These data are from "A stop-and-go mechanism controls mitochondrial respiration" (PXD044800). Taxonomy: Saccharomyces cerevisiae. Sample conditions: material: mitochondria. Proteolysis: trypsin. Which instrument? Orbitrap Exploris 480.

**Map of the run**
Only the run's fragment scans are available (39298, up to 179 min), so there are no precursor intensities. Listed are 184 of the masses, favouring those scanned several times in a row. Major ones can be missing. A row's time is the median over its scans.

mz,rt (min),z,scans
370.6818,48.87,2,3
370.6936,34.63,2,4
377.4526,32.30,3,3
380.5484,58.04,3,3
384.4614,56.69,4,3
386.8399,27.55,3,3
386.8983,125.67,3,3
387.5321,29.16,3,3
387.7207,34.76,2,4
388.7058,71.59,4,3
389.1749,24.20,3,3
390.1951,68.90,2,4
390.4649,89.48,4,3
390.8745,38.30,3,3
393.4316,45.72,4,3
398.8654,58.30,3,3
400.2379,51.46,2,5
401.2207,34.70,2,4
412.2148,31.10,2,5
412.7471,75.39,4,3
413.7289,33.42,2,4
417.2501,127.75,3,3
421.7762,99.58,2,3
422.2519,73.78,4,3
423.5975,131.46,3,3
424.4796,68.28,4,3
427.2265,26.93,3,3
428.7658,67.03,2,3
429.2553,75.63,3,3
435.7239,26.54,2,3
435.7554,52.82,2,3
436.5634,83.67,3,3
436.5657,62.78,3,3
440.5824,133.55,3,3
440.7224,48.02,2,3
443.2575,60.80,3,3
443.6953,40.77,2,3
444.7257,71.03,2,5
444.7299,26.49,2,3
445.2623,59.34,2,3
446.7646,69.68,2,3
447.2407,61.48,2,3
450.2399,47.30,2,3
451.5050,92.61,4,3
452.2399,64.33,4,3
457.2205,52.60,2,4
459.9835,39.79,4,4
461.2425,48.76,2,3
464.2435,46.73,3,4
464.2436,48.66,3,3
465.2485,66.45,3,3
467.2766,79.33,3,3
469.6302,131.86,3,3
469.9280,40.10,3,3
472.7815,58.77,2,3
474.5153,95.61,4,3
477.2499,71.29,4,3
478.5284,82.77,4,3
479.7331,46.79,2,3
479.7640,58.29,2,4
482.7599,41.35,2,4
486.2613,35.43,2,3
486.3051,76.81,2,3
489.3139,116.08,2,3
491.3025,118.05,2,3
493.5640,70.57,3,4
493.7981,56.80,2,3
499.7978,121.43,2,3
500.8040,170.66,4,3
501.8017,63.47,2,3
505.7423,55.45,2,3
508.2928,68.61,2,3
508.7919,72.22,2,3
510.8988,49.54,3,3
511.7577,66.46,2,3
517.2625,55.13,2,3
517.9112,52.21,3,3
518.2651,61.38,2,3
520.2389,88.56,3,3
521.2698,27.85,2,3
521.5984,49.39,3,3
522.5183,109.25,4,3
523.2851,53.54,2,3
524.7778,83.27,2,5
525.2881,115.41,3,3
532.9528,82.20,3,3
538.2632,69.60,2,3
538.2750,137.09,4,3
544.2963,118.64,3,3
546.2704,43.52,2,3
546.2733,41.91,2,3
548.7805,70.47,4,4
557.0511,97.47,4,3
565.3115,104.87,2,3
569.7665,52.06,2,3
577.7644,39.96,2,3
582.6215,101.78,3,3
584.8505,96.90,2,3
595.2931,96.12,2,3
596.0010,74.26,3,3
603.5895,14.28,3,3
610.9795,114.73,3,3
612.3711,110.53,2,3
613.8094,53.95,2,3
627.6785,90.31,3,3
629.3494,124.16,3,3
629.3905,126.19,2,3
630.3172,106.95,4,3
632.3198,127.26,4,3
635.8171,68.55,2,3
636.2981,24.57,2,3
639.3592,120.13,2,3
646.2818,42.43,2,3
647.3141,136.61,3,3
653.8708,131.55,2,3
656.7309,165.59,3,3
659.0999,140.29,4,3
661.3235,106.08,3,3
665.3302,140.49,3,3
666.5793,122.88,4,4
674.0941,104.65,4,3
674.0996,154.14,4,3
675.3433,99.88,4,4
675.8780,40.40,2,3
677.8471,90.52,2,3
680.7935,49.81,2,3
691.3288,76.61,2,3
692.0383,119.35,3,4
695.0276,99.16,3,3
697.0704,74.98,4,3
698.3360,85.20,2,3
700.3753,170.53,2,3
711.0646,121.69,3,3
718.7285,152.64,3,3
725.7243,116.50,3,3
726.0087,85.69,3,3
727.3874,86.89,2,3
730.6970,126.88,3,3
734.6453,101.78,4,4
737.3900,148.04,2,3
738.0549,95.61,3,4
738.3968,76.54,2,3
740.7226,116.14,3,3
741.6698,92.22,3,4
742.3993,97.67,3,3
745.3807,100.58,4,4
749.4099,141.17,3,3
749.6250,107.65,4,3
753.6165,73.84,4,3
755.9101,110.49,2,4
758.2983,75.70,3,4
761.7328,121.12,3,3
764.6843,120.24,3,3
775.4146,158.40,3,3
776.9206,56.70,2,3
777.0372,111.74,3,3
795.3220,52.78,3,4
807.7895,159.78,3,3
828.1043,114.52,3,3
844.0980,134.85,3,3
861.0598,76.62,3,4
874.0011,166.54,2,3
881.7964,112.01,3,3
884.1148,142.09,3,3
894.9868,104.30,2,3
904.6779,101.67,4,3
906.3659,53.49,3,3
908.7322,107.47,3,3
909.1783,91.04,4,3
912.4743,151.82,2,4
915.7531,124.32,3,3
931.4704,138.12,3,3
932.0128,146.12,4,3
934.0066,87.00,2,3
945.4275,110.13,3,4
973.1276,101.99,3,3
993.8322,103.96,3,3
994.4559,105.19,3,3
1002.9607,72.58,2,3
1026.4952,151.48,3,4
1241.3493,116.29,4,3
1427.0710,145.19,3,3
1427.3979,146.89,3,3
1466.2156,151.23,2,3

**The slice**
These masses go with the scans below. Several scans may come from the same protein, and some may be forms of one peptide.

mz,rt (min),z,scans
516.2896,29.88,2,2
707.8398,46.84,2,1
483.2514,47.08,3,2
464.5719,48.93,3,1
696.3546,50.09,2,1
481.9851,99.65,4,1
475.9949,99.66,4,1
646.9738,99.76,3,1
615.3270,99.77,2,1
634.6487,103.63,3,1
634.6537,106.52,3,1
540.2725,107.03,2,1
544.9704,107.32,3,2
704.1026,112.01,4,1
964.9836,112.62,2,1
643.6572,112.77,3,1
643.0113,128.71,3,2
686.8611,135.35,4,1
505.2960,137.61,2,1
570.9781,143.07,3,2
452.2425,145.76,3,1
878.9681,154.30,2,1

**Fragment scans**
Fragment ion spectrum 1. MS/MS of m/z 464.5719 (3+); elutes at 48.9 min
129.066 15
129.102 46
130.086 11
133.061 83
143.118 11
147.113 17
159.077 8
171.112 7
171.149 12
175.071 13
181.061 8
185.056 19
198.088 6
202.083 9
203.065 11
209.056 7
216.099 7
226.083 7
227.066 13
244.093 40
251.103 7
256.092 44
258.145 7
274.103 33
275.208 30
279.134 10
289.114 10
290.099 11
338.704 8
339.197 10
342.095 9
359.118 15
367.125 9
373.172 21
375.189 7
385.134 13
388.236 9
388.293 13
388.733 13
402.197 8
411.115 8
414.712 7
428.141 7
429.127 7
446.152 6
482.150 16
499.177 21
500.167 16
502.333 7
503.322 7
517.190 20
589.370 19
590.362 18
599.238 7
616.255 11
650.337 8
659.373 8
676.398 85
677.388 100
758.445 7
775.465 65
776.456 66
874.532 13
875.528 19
Peak annotations:
147.113  y1
275.208  y2
388.293  y3
503.322  y4
590.362  y5
677.388  y6
339.197  y6++
776.456  y7
388.733  y7++
875.528  y8
244.093  b2
359.118  b3
446.152  b4
517.190  b5
616.255  b6
129.102  y1-H2O
130.086  y1-NH3
659.373  y6-H2O
758.445  y7-H2O
226.083  b2-H2O
227.066  b2-NH3
342.095  b3-NH3
428.141  b4-H2O
429.127  b4-NH3
499.177  b5-H2O
500.167  b5-NH3
599.238  b6-NH3
216.099  a2
143.118  AV-CO internal
159.077  SA internal
171.112  AV internal
175.071  SS internal
185.056  DS-H2O internal
203.065  DS internal
256.092  DSA-H2O internal
258.145  SAV internal
274.103  DSA internal
290.099  SSN(deam) internal
373.172  DSAV internal
Putative IDs:
1. DQDSAVVSSN(deam)IKK	fairly high
Source protein: Cytochrome b-c1 complex subunit 2, mitochondrial (QCR2, P07257)

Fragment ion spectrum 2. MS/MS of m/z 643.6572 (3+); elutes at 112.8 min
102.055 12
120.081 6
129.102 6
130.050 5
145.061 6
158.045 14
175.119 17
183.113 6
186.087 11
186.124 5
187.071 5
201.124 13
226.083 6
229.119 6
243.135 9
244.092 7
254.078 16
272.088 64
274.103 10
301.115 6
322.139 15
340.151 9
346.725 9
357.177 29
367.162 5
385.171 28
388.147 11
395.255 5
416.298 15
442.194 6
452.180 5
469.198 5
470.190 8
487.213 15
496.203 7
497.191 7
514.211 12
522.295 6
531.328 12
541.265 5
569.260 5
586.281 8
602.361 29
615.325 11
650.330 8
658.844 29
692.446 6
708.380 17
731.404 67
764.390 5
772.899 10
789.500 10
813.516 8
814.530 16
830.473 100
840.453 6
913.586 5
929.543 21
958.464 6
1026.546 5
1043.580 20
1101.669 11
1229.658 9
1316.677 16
Peak annotations:
175.119  y1
416.298  y3
531.328  y4
602.361  y5
731.404  y6
830.473  y7
929.543  y8
1043.580  y9
522.295  y9++
1229.658  y11
615.325  y11++
1316.677  y12
658.844  y12++
708.380  y13++
772.899  y14++
158.045  b1
272.088  b2
385.171  b3
514.211  b4
650.330  y12-NH3++
764.390  y14-NH3++
254.078  b2-H2O
367.162  b3-H2O
496.203  b4-H2O
497.191  b4-NH3
130.050  a1
244.092  a2
357.177  a3
145.061  SG internal
187.071  GE internal
201.124  EV-CO internal
229.119  EV internal
243.135  LE internal
274.103  SGE internal
301.115  GEN internal
388.147  SGEN internal
102.055  Imm-E
Putative IDs:
1. (fo)-ENLEVSGENVVEADLKR	fairly high
Source protein: Cytochrome b-c1 complex subunit 2, mitochondrial (QCR2, P07257)

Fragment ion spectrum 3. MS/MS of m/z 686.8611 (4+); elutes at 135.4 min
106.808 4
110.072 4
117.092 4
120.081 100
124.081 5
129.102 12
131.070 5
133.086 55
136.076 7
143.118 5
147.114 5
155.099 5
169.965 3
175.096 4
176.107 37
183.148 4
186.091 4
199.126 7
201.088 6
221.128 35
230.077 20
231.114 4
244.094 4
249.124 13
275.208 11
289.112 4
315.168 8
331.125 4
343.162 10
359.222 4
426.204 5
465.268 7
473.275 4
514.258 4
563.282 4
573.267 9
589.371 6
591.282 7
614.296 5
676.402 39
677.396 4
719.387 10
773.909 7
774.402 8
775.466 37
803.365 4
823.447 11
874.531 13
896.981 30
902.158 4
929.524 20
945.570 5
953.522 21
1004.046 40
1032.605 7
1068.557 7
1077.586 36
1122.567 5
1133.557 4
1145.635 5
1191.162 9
Peak annotations:
147.114  y1
275.208  y2
589.371  y5
676.402  y6
775.466  y7
874.531  y8
945.570  y9
1032.605  y10
773.909  y14++
823.447  y15++
896.981  y16++
953.522  y17++
1004.046  y18++
1077.586  y19++
1191.162  y22++
249.124  b2
591.282  b6
129.102  y1-H2O
1068.557  y19-H2O++
231.114  b2-H2O
573.267  b6-H2O
221.128  a2
563.282  a6
230.077  DGG internal
244.094  DQ internal
289.112  SSN internal
315.168  SNI internal
331.125  QDS internal
343.162  DGGL internal
120.081  Imm-F
Putative IDs:
1. FTDGGLFTLFVRDQDSAVVSSNIKK	high
Source protein: Cytochrome b-c1 complex subunit 2, mitochondrial (QCR2, P07257)

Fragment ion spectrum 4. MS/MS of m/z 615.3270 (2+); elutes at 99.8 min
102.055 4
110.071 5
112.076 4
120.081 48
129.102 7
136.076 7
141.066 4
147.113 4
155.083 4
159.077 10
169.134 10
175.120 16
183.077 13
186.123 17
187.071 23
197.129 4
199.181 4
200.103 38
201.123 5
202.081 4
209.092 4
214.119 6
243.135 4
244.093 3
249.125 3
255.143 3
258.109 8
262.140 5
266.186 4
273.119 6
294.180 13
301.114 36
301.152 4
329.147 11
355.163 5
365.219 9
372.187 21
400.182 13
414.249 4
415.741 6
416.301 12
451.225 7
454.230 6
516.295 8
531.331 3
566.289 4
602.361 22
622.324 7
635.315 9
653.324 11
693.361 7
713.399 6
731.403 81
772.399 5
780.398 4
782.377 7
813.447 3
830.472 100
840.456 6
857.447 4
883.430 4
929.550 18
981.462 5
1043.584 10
Relative to scan 2, the neutral mass is about 699.31 Da lighter. Shared peaks include scan 2's y1, y3, y5, y6, y7 and y9.
Peak annotations:
175.120  y1
416.301  y3
602.361  y5
731.403  y6
830.472  y7
415.741  y7++
1043.584  y9
187.071  b2
301.114  b3
400.182  b4
713.399  y6-H2O
813.447  y7-NH3
159.077  a2
273.119  a3
372.187  a4
186.123  NV-CO internal
214.119  NV internal
244.093  EN internal
102.055  Imm-E
Putative IDs:
1. GENVVEADLKR	high
Source protein: Cytochrome b-c1 complex subunit 2, mitochondrial (QCR2, P07257)

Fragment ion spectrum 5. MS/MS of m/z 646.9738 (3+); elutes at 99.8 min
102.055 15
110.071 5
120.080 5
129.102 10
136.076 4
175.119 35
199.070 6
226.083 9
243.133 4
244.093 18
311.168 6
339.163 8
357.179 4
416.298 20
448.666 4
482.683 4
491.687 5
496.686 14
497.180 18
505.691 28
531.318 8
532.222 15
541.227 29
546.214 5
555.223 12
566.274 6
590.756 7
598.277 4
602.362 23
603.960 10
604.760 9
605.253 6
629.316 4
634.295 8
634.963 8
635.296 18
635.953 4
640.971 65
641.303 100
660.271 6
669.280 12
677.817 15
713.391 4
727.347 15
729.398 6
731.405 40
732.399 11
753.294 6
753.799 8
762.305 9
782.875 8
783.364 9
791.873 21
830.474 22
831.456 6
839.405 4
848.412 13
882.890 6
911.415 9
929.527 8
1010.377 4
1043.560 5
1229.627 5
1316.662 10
Compared with scan 2, the neutral mass is about 9.95 Da heavier. Shared peaks include that scan's y1, y3, y4, y5, y6, y7 and y8.
Peak annotations:
175.119  y1
416.298  y3
531.318  y4
602.362  y5
731.405  y6
830.474  y7
929.527  y8
634.295  y11++
677.817  y12++
727.347  y13++
791.873  y14++
848.412  y15++
603.960  y16+++
244.093  b2
357.179  b3
1010.377  b9
882.890  b16++
713.391  y6-H2O
782.875  y14-H2O++
783.364  y14-NH3++
839.405  y15-H2O++
226.083  b2-H2O
339.163  b3-H2O
102.055  a1
640.971  precursor-H2O+++
641.303  precursor-NH3+++
243.133  LE internal
Putative IDs:
1. ENLEVSGENVVEADLKR with a calcium ion in place of two protons (+37.947 Da) (unlocalised)	fairly high
Source protein: Cytochrome b-c1 complex subunit 2, mitochondrial (QCR2, P07257)

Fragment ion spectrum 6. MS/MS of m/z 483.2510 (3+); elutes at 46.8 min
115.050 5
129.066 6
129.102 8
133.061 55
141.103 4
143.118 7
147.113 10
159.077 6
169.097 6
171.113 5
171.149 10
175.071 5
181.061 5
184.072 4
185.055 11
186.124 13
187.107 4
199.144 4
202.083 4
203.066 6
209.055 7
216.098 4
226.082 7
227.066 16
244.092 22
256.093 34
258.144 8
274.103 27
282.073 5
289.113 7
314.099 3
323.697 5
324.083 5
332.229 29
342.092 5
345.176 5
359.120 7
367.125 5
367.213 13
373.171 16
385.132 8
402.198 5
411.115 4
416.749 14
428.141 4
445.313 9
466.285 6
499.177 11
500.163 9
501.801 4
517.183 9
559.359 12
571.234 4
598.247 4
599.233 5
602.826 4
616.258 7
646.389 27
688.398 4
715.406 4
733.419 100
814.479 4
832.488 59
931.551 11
Against scan 1, the neutral mass is about 56.04 Da heavier. The peaks in common include that scan's b2, b3, b5, b6 and y1. Moved by the same mass, divided by the ion's charge: that scan's y4 to 559.359, y5 to 646.389, y6 to 733.419, y6++ to 367.213, y7 to 832.488.
Peak annotations:
147.113  y1
332.229  y2
445.313  y3
559.359  y4
646.389  y5
323.697  y5++
733.419  y6
367.213  y6++
832.488  y7
416.749  y7++
931.551  y8
466.285  y8++
501.801  y9++
602.826  y11++
244.092  b2
359.120  b3
517.183  b5
616.258  b6
129.102  y1-H2O
715.406  y6-H2O
814.479  y7-H2O
226.082  b2-H2O
227.066  b2-NH3
342.092  b3-NH3
428.141  b4-H2O
499.177  b5-H2O
500.163  b5-NH3
598.247  b6-H2O
599.233  b6-NH3
216.098  a2
143.118  AV-CO internal
159.077  SA internal
169.097  VS-H2O internal
171.113  AV internal
171.149  VV-CO internal
175.071  SS internal
184.072  SN-H2O internal
185.055  DS-H2O internal
187.107  VS internal
199.144  VV internal
202.083  SN internal
203.066  DS internal
256.093  DSA-H2O internal
258.144  SAV internal
274.103  DSA internal
289.113  SSN internal
373.171  DSAV internal
402.198  SSNI internal
Putative IDs:
1. DQDSAVVSSNIK(cam)K	medium
2. DQDSAVVSSNIKK(cam)	very low
Localization is not certain.
Source protein: Cytochrome b-c1 complex subunit 2, mitochondrial (QCR2, P07257)

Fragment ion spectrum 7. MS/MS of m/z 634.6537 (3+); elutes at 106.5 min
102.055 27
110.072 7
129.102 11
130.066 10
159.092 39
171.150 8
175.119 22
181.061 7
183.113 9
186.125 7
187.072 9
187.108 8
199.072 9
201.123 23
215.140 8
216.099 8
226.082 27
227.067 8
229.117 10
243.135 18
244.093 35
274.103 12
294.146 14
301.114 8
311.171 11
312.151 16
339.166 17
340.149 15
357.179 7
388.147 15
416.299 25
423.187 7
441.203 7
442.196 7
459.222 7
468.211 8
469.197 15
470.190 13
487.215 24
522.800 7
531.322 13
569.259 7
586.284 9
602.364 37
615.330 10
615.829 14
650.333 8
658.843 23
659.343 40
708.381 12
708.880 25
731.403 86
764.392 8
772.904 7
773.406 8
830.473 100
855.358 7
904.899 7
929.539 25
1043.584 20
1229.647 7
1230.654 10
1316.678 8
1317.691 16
Peak annotations:
175.119  y1
416.299  y3
531.322  y4
602.364  y5
731.403  y6
830.473  y7
929.539  y8
1043.584  y9
1229.647  y11
615.330  y11++
1316.678  y12
658.843  y12++
708.381  y13++
772.904  y14++
244.093  b2
357.179  b3
650.333  y12-NH3++
764.392  y14-NH3++
226.082  b2-H2O
227.067  b2-NH3
339.166  b3-H2O
340.149  b3-NH3
468.211  b4-H2O
469.197  b4-NH3
102.055  a1
216.099  a2
187.072  GE internal
187.108  VS internal
201.123  EV-CO internal
215.140  LE-CO internal
229.117  EV internal
243.135  LE internal
274.103  SGE internal
301.114  GEN internal
388.147  SGEN internal
615.829  y11++ isotope
659.343  y12++ isotope
708.880  y13++ isotope
773.406  y14++ isotope
1230.654  y11 isotope
1317.691  y12 isotope
Putative IDs:
1. ENLEVSGENVVEADLKR at M+1	medium
Source protein: Cytochrome b-c1 complex subunit 2, mitochondrial (QCR2, P07257), if the peptide is right

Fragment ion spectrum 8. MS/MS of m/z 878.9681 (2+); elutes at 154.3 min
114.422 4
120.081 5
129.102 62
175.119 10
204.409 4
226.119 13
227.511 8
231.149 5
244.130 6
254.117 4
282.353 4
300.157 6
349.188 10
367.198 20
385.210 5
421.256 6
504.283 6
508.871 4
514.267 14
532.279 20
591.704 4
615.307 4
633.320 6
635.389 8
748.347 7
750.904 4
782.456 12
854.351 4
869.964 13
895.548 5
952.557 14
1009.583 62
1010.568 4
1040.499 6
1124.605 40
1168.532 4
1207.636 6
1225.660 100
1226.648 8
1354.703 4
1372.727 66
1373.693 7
Peak annotations:
175.119  y1
421.256  y3
635.389  y5
782.456  y6
895.548  y7
952.557  y8
1009.583  y9
1124.605  y10
1225.660  y11
1372.727  y12
750.904  y13++
385.210  b3
532.279  b4
633.320  b5
748.347  b6
1207.636  y11-H2O
1354.703  y12-H2O
367.198  b3-H2O
514.267  b4-H2O
615.307  b5-H2O
504.283  a4
869.964  precursor-H2O++
244.130  DK internal
120.081  Imm-F
Putative IDs:
1. (fo)-LDKFTDGGLFTLFVR	fairly high
Source protein: Cytochrome b-c1 complex subunit 2, mitochondrial (QCR2, P07257)

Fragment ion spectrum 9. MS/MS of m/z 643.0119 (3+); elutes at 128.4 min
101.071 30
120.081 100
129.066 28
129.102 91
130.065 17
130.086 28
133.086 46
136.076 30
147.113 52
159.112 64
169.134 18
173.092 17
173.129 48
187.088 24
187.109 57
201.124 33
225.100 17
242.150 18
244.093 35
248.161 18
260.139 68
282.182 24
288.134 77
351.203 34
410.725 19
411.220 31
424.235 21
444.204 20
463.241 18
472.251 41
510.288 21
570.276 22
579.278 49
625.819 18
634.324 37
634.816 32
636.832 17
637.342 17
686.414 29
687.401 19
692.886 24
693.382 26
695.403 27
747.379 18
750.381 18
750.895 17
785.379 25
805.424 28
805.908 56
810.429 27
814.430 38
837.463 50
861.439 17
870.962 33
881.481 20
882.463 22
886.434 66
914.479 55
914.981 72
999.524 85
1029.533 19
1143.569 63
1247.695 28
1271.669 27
Peak annotations:
147.113  y1
248.161  y2
411.220  y3
510.288  y4
695.403  y5
810.429  y6
881.481  y7
1143.569  y9
1271.669  y10
692.886  y11++
750.381  y12++
814.430  y13++
870.962  y14++
914.479  y15++
187.109  b2
129.102  y1-H2O
130.086  y1-NH3
805.424  y13-H2O++
805.908  y13-NH3++
282.182  b3-H2O
882.463  b8-NH3
1029.533  b9-NH3
159.112  a2
637.342  precursor-NH3+++
173.129  SL-CO internal
201.124  SL internal
242.150  LQ internal
244.093  QD internal
101.071  Imm-Q
120.081  Imm-F
136.076  Imm-Y
693.382  y11++ isotope
914.981  y15++ isotope
Putative IDs:
1. VSLQDIKDFADK(cam)VYTK	fairly high
Source protein: Cytochrome b-c1 complex subunit 2, mitochondrial (QCR2, P07257)

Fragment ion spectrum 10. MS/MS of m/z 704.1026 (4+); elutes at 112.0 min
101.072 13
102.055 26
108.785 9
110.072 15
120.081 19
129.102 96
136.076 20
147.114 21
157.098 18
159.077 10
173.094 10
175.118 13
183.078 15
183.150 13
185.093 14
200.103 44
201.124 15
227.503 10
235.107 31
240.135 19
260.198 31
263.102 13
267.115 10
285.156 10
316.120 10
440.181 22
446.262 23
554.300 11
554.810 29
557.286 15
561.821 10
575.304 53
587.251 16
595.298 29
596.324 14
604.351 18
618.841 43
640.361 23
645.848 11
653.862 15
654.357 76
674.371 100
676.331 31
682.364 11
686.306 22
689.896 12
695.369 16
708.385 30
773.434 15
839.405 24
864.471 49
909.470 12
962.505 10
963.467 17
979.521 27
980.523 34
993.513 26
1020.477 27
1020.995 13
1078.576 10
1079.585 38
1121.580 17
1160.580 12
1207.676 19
Peak annotations:
147.114  y1
260.198  y2
446.262  y4
575.304  y5
674.371  y6
773.434  y7
1160.580  y11
263.102  b2
676.331  b6
839.405  b7
963.467  b17++
1020.477  b18++
129.102  y1-H2O
557.286  y5-H2O
235.107  a2
102.055  Imm-E
120.081  Imm-F
136.076  Imm-Y
Putative IDs:
1. DFADKVYTKENLEVSGENVVEADLK at M+1	fairly high
Source protein: Cytochrome b-c1 complex subunit 2, mitochondrial (QCR2, P07257)

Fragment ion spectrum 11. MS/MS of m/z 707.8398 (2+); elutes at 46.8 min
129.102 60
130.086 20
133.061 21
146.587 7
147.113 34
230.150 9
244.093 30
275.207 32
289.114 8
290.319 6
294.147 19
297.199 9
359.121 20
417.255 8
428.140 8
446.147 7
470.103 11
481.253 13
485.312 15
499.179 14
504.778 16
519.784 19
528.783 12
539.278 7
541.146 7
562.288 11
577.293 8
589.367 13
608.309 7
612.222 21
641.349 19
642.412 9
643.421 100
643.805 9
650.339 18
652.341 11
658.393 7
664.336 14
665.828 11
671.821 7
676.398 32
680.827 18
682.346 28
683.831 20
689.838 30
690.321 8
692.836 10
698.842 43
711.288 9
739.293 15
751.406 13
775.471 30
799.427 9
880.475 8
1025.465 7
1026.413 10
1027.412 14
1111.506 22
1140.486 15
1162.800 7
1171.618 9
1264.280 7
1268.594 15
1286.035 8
Peak annotations: -
Putative IDs: none found

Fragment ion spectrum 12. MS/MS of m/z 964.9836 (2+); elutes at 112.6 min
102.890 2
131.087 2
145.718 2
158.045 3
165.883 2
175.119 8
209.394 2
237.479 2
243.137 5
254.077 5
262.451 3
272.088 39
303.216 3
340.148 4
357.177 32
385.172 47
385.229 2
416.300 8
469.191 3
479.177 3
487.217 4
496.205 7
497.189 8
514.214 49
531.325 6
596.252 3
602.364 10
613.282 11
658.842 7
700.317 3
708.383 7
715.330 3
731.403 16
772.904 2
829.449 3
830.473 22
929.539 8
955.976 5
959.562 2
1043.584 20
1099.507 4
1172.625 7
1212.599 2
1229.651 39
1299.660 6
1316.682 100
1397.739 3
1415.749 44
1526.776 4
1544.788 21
The same neutral mass as scan 2, at another charge and at about the same time. Recurring here: that scan's y7, y8, y9, y11, y12, y12++, y13++ and y14++.
Peak annotations:
175.119  y1
303.216  y2
416.300  y3
531.325  y4
602.364  y5
731.403  y6
830.473  y7
929.539  y8
1043.584  y9
1172.625  y10
1229.651  y11
1316.682  y12
658.842  y12++
1415.749  y13
708.383  y13++
1544.788  y14
772.904  y14++
829.449  y15++
158.045  b1
272.088  b2
385.172  b3
514.214  b4
613.282  b5
700.317  b6
1099.507  b10
1299.660  y12-NH3
1397.739  y13-H2O
1526.776  y14-H2O
254.077  b2-H2O
496.205  b4-H2O
497.189  b4-NH3
596.252  b5-NH3
357.177  a3
955.976  precursor-H2O++
Putative IDs:
1. (fo)-ENLEVSGENVVEADLKR	fairly high
Source protein: Cytochrome b-c1 complex subunit 2, mitochondrial (QCR2, P07257)

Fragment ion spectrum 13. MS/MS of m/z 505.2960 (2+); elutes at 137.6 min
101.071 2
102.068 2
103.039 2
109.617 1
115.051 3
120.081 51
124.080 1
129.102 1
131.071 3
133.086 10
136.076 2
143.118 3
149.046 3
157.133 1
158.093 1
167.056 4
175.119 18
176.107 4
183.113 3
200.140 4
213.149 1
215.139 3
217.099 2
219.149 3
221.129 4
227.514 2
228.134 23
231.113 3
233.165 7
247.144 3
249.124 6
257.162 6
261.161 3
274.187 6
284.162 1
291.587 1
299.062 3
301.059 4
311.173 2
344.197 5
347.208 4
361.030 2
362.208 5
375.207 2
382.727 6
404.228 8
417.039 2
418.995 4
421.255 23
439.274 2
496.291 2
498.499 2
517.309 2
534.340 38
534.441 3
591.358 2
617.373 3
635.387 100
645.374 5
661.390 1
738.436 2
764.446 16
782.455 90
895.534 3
Against scan 8, this peptide measures about 747.34 Da lighter. Shared peaks include that scan's y1, y3, y5, y6 and y7.
Peak annotations:
175.119  y1
274.187  y2
421.255  y3
534.340  y4
635.387  y5
782.455  y6
895.534  y7
115.051  b2
228.134  b3
158.093  y1-NH3
257.162  y2-NH3
404.228  y3-NH3
517.309  y4-NH3
617.373  y5-H2O
764.446  y6-H2O
382.727  y6-H2O++
200.140  a3
496.291  precursor-H2O++
215.139  TL internal
219.149  FV-CO internal
221.129  FT-CO internal
231.113  FT-H2O internal
233.165  LF-CO internal
247.144  FV internal
249.124  FT internal
261.161  LF internal
344.197  LFT-H2O internal
362.208  LFT internal
120.081  Imm-F
Putative IDs:
1. GGLFTLFVR	high
Source protein: Cytochrome b-c1 complex subunit 2, mitochondrial (QCR2, P07257)

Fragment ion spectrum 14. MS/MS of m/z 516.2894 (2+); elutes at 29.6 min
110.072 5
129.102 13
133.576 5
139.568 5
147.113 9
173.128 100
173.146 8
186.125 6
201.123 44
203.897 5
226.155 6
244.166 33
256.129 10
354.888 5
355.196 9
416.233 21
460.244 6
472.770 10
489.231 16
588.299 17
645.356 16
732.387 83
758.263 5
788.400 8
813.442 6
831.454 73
Peak annotations:
147.113  y1
244.166  y2
460.244  y4
645.356  y5
732.387  y6
831.454  y7
416.233  y7++
472.770  y8++
201.123  b2
788.400  b7
129.102  y1-H2O
226.155  y2-H2O
355.196  y3-H2O
813.442  y7-H2O
173.128  a2
489.231  SK(cam)SE internal
Putative IDs:
1. SLVSK(cam)SEPK	medium
Source protein: Cytochrome b-c1 complex subunit 2, mitochondrial (QCR2, P07257), if the peptide is right

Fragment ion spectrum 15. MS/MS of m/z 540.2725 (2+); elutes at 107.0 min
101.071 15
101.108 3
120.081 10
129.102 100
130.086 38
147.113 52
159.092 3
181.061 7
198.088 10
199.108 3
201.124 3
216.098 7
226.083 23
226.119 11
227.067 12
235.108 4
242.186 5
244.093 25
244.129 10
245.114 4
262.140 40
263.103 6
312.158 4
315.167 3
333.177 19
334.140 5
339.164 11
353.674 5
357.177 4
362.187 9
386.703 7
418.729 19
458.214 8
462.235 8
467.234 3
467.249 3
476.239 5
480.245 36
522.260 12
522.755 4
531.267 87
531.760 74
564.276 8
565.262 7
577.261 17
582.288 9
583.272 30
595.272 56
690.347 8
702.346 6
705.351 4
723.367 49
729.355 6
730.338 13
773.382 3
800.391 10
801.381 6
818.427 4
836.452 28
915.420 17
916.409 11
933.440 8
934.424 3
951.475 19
Peak annotations:
147.113  y1
262.140  y2
333.177  y3
480.245  y4
595.272  y5
723.367  y6
362.187  y6++
836.452  y7
418.729  y7++
951.475  y8
476.239  y8++
244.093  b2
357.177  b3
933.440  b8
129.102  y1-H2O
130.086  y1-NH3
244.129  y2-H2O
245.114  y2-NH3
315.167  y3-H2O
462.235  y4-H2O
577.261  y5-H2O
705.351  y6-H2O
353.674  y6-NH3++
467.234  y8-H2O++
226.083  b2-H2O
227.067  b2-NH3
339.164  b3-H2O
582.288  b5-H2O
583.272  b5-NH3
729.355  b6-H2O
730.338  b6-NH3
800.391  b7-H2O
801.381  b7-NH3
915.420  b8-H2O
916.409  b8-NH3
458.214  b8-H2O++
101.071  a1
216.098  a2
531.267  precursor-H2O++
531.760  precursor-NH3++
235.108  DF-CO internal
242.186  IK internal
263.103  DF internal
334.140  DFA internal
101.108  Imm-K
120.081  Imm-F
Putative IDs:
1. QDIKDFADK	high
Source protein: Cytochrome b-c1 complex subunit 2, mitochondrial (QCR2, P07257)

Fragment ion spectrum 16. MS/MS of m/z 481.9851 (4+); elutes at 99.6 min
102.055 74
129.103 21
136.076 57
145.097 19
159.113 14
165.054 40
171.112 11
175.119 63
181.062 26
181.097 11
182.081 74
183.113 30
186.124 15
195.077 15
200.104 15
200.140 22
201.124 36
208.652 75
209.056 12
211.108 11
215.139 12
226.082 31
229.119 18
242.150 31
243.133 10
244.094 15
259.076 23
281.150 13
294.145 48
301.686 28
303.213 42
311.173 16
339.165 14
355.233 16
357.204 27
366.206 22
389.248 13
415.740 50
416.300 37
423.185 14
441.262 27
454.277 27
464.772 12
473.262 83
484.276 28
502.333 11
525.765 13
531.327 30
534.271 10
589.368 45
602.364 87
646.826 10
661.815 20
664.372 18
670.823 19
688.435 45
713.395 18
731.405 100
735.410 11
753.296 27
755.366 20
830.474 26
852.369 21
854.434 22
Peak annotations: -
Putative IDs: no confident match

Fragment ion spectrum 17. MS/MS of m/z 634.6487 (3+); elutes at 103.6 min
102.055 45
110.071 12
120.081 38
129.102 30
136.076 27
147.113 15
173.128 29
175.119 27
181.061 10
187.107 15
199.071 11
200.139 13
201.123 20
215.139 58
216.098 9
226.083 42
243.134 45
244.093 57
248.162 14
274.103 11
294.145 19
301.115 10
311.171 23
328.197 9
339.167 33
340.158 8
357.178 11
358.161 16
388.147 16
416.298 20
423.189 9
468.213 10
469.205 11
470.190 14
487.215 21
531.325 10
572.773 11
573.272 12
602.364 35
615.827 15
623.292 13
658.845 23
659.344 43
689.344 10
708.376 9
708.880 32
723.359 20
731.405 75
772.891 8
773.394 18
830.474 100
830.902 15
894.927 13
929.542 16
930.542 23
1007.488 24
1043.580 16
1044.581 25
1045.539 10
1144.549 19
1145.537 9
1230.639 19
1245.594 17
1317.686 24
Relative to scan 2, this peptide measures about 27.03 Da lighter. Shared peaks include scan 2's y1, y3, y4, y5, y6, y7 and y8.
Peak annotations:
175.119  y1
416.298  y3
531.325  y4
602.364  y5
731.405  y6
830.474  y7
929.542  y8
1044.581  y9
1230.639  y11
615.827  y11++
1317.686  y12
659.344  y12++
708.880  y13++
773.394  y14++
244.093  b2
357.178  b3
200.139  y3-NH3++
226.083  b2-H2O
339.167  b3-H2O
468.213  b4-H2O
102.055  a1
216.098  a2
187.107  VS internal
215.139  LE-CO internal
243.134  LE internal
274.103  SGE internal
Putative IDs:
1. ENLEVSGEN(deam)VVEADLKR	fairly high
Source protein: Cytochrome b-c1 complex subunit 2, mitochondrial (QCR2, P07257)

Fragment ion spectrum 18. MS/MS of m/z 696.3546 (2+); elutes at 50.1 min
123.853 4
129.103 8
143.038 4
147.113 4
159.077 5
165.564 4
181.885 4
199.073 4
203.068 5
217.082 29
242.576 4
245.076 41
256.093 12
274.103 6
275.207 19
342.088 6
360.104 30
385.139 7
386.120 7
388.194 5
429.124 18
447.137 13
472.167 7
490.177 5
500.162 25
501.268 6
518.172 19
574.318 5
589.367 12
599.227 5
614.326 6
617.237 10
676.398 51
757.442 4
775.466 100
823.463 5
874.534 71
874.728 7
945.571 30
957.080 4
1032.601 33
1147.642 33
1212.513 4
Compared with scan 3, the neutral mass is about 1352.72 Da lighter. The peaks in common include that scan's y1, y2, y5, y6, y7, y8, y9 and y10.
Peak annotations:
147.113  y1
275.207  y2
589.367  y5
676.398  y6
775.466  y7
874.534  y8
945.571  y9
1032.601  y10
574.318  y11++
245.076  b2
360.104  b3
447.137  b4
518.172  b5
617.237  b6
129.103  y1-H2O
429.124  b4-H2O
500.162  b5-H2O
599.227  b6-H2O
217.082  a2
490.177  a5
159.077  SA internal
203.068  DS internal
256.093  DSA-H2O internal
274.103  DSA internal
Putative IDs:
1. DQ(deam)DSAVVSSNIKK	fairly high
Source protein: Cytochrome b-c1 complex subunit 2, mitochondrial (QCR2, P07257)

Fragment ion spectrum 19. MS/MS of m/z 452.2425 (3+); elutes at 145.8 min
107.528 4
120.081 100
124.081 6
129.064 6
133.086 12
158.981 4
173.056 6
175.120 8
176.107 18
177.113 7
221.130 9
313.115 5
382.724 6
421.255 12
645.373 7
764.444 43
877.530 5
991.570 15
Peak annotations:
175.120  y1
421.255  y3
764.444  y6
382.724  y6++
877.530  y7
991.570  y9
221.130  a2
173.056  DG internal
120.081  Imm-F
Putative IDs:
1. FTDGGLFT(-h2o)LFVR	low
Source protein: Cytochrome b-c1 complex subunit 2, mitochondrial (QCR2, P07257), if the peptide is right

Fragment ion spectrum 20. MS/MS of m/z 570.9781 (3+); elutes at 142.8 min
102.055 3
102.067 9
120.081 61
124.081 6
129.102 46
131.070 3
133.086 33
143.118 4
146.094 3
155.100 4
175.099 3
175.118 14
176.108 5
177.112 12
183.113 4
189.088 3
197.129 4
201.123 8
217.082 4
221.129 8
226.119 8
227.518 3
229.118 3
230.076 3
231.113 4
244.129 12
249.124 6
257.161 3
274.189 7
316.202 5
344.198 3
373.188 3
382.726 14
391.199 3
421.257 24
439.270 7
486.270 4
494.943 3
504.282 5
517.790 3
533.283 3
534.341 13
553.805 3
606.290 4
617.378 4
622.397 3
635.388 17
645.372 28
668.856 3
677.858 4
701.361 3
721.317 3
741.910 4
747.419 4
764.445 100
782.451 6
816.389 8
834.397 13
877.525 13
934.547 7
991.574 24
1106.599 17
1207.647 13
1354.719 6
Peak annotations: -
Putative IDs: no peptide assigned

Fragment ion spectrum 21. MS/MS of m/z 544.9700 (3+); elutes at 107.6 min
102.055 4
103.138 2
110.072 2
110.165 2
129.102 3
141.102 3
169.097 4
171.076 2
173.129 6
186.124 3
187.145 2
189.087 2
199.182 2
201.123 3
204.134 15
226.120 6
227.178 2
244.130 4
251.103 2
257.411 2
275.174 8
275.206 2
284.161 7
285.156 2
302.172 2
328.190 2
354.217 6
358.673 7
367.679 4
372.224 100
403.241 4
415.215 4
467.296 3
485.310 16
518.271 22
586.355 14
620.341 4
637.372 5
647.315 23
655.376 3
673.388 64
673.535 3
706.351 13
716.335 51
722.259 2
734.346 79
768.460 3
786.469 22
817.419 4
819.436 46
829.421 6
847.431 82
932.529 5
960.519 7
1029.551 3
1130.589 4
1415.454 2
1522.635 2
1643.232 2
Peak annotations:
204.134  y2
275.174  y3
372.224  y4
485.310  y5
586.355  y6
673.388  y7
786.469  y8
403.241  b3
518.271  b4
647.315  b5
734.346  b6
367.679  b6++
847.431  b7
960.519  b8
129.102  y1-H2O
186.124  y2-H2O
655.376  y7-H2O
328.190  y7-H2O++
768.460  y8-H2O
716.335  b6-H2O
358.673  b6-H2O++
829.421  b7-H2O
415.215  b7-H2O++
1130.589  b10-H2O
706.351  a6
819.436  a7
141.102  PA-CO internal
169.097  PA internal
171.076  ST-H2O internal
173.129  SL-CO internal
189.087  ST internal
201.123  SL internal
226.120  PAG internal
284.161  LST-H2O internal
302.172  LST internal
102.055  Imm-E
Putative IDs:
1. RFVDESLLSTLPAGK	high
Source protein: Cytochrome b-c1 complex subunit 2, mitochondrial (QCR2, P07257)

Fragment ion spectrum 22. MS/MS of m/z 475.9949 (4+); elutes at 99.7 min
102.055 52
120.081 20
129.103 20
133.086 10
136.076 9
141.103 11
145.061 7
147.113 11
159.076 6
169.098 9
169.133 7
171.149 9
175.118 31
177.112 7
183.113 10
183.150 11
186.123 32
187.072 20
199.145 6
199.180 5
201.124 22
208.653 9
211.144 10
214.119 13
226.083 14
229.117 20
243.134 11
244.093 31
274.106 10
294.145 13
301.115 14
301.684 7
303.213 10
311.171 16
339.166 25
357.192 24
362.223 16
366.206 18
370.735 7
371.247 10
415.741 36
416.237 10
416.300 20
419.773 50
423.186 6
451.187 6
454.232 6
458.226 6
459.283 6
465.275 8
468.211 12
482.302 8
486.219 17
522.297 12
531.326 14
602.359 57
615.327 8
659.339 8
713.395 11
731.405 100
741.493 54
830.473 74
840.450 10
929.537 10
Compared with scan 17, this peptide measures about 0.97 Da lighter. The peaks in common include scan 17's b2, y1, y3, y4, y5, y6, y7 and y8. Moved by the same mass, divided by the ion's charge: scan 17's y11++ to 615.327.
Peak annotations:
175.118  y1
303.213  y2
416.300  y3
208.653  y3++
531.326  y4
602.359  y5
301.684  y5++
731.405  y6
366.206  y6++
830.473  y7
415.741  y7++
929.537  y8
465.275  y8++
522.297  y9++
615.327  y11++
244.093  b2
486.219  b4
713.395  y6-H2O
226.083  b2-H2O
339.166  b3-H2O
468.211  b4-H2O
102.055  a1
458.226  a4
145.061  SG internal
159.076  GE-CO internal
171.149  VV-CO internal
186.123  NV-CO internal
187.072  GE internal
199.145  VV internal
201.124  EV-CO internal
214.119  NV internal
229.117  EV internal
243.134  LE internal
274.106  SGE internal
301.115  GEN internal
Putative IDs:
1. ENLEVSGENVVEADLKR	high
Source protein: Cytochrome b-c1 complex subunit 2, mitochondrial (QCR2, P07257)

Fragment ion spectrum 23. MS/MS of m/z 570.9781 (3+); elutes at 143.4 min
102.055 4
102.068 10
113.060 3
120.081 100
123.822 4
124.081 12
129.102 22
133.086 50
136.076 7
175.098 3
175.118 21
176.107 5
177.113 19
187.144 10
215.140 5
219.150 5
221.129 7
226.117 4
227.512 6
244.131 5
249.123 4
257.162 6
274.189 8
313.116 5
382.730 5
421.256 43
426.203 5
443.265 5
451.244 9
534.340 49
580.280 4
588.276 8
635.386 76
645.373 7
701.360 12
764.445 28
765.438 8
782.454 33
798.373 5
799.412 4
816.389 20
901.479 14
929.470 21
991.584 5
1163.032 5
Peak annotations:
175.118  y1
274.189  y2
421.256  y3
534.340  y4
635.386  y5
782.454  y6
799.412  y14++
816.389  b8
929.470  b9
257.162  y2-NH3
764.445  y6-H2O
382.730  y6-H2O++
798.373  b8-H2O
901.479  a9
187.144  TL-CO internal
215.140  TL internal
221.129  FT-CO internal
226.117  D(-h2o)K internal
249.123  FT internal
120.081  Imm-F
Putative IDs:
1. LD(-h2o)KFTDGGLFTLFVR	very low
2. LDKFTD(-h2o)GGLFTLFVR	very low
3. LDKFT(-h2o)DGGLFTLFVR	very low
Localization is not certain.
Source protein: Cytochrome b-c1 complex subunit 2, mitochondrial (QCR2, P07257)

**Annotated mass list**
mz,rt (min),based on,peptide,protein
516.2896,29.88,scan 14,SLVSK(cam)SEPK (uncertain),"QCR2, if the peptide is right"
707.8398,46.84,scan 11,no label,-
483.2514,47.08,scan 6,DQDSAVVSSNIK(cam)K (site uncertain),QCR2
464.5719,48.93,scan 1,DQDSAVVSSN(deam)IKK,QCR2
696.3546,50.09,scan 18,DQ(deam)DSAVVSSNIKK,QCR2
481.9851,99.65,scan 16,no label,-
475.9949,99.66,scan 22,ENLEVSGENVVEADLKR,QCR2
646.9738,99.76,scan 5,"ENLEVSGENVVEADLKR, carrying a calcium ion in place of two protons (+37.947 Da) at an undetermined site",QCR2
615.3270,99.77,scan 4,GENVVEADLKR,QCR2
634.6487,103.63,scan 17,ENLEVSGEN(deam)VVEADLKR,QCR2
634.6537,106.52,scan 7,ENLEVSGENVVEADLKR at M+1 (uncertain),"QCR2, if the peptide is right"
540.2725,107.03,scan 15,QDIKDFADK,QCR2
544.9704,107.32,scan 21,RFVDESLLSTLPAGK,QCR2
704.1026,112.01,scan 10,DFADKVYTKENLEVSGENVVEADLK at M+1,QCR2
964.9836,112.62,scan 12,(fo)-ENLEVSGENVVEADLKR,QCR2
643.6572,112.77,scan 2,(fo)-ENLEVSGENVVEADLKR,QCR2
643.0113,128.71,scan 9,VSLQDIKDFADK(cam)VYTK,QCR2
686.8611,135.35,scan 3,FTDGGLFTLFVRDQDSAVVSSNIKK,QCR2
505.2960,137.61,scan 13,GGLFTLFVR,QCR2
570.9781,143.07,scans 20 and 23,LD(-h2o)KFTDGGLFTLFVR (site uncertain),QCR2
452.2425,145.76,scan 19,FTDGGLFT(-h2o)LFVR (only a guess),"QCR2, if the peptide is right"
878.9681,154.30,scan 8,(fo)-LDKFTDGGLFTLFVR,QCR2

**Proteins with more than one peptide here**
- Scans 1, 2, 3, 4, 5, 6, 8, 9, 10, 12, 13, 15, 17, 18, 21, 22 and 23: 10 peptides of Cytochrome b-c1 complex subunit 2, mitochondrial (QCR2, P07257). These scans cover residues 167-213 and 276-303 of its 368 residues. Scans 7, 14 and 19 may belong here too.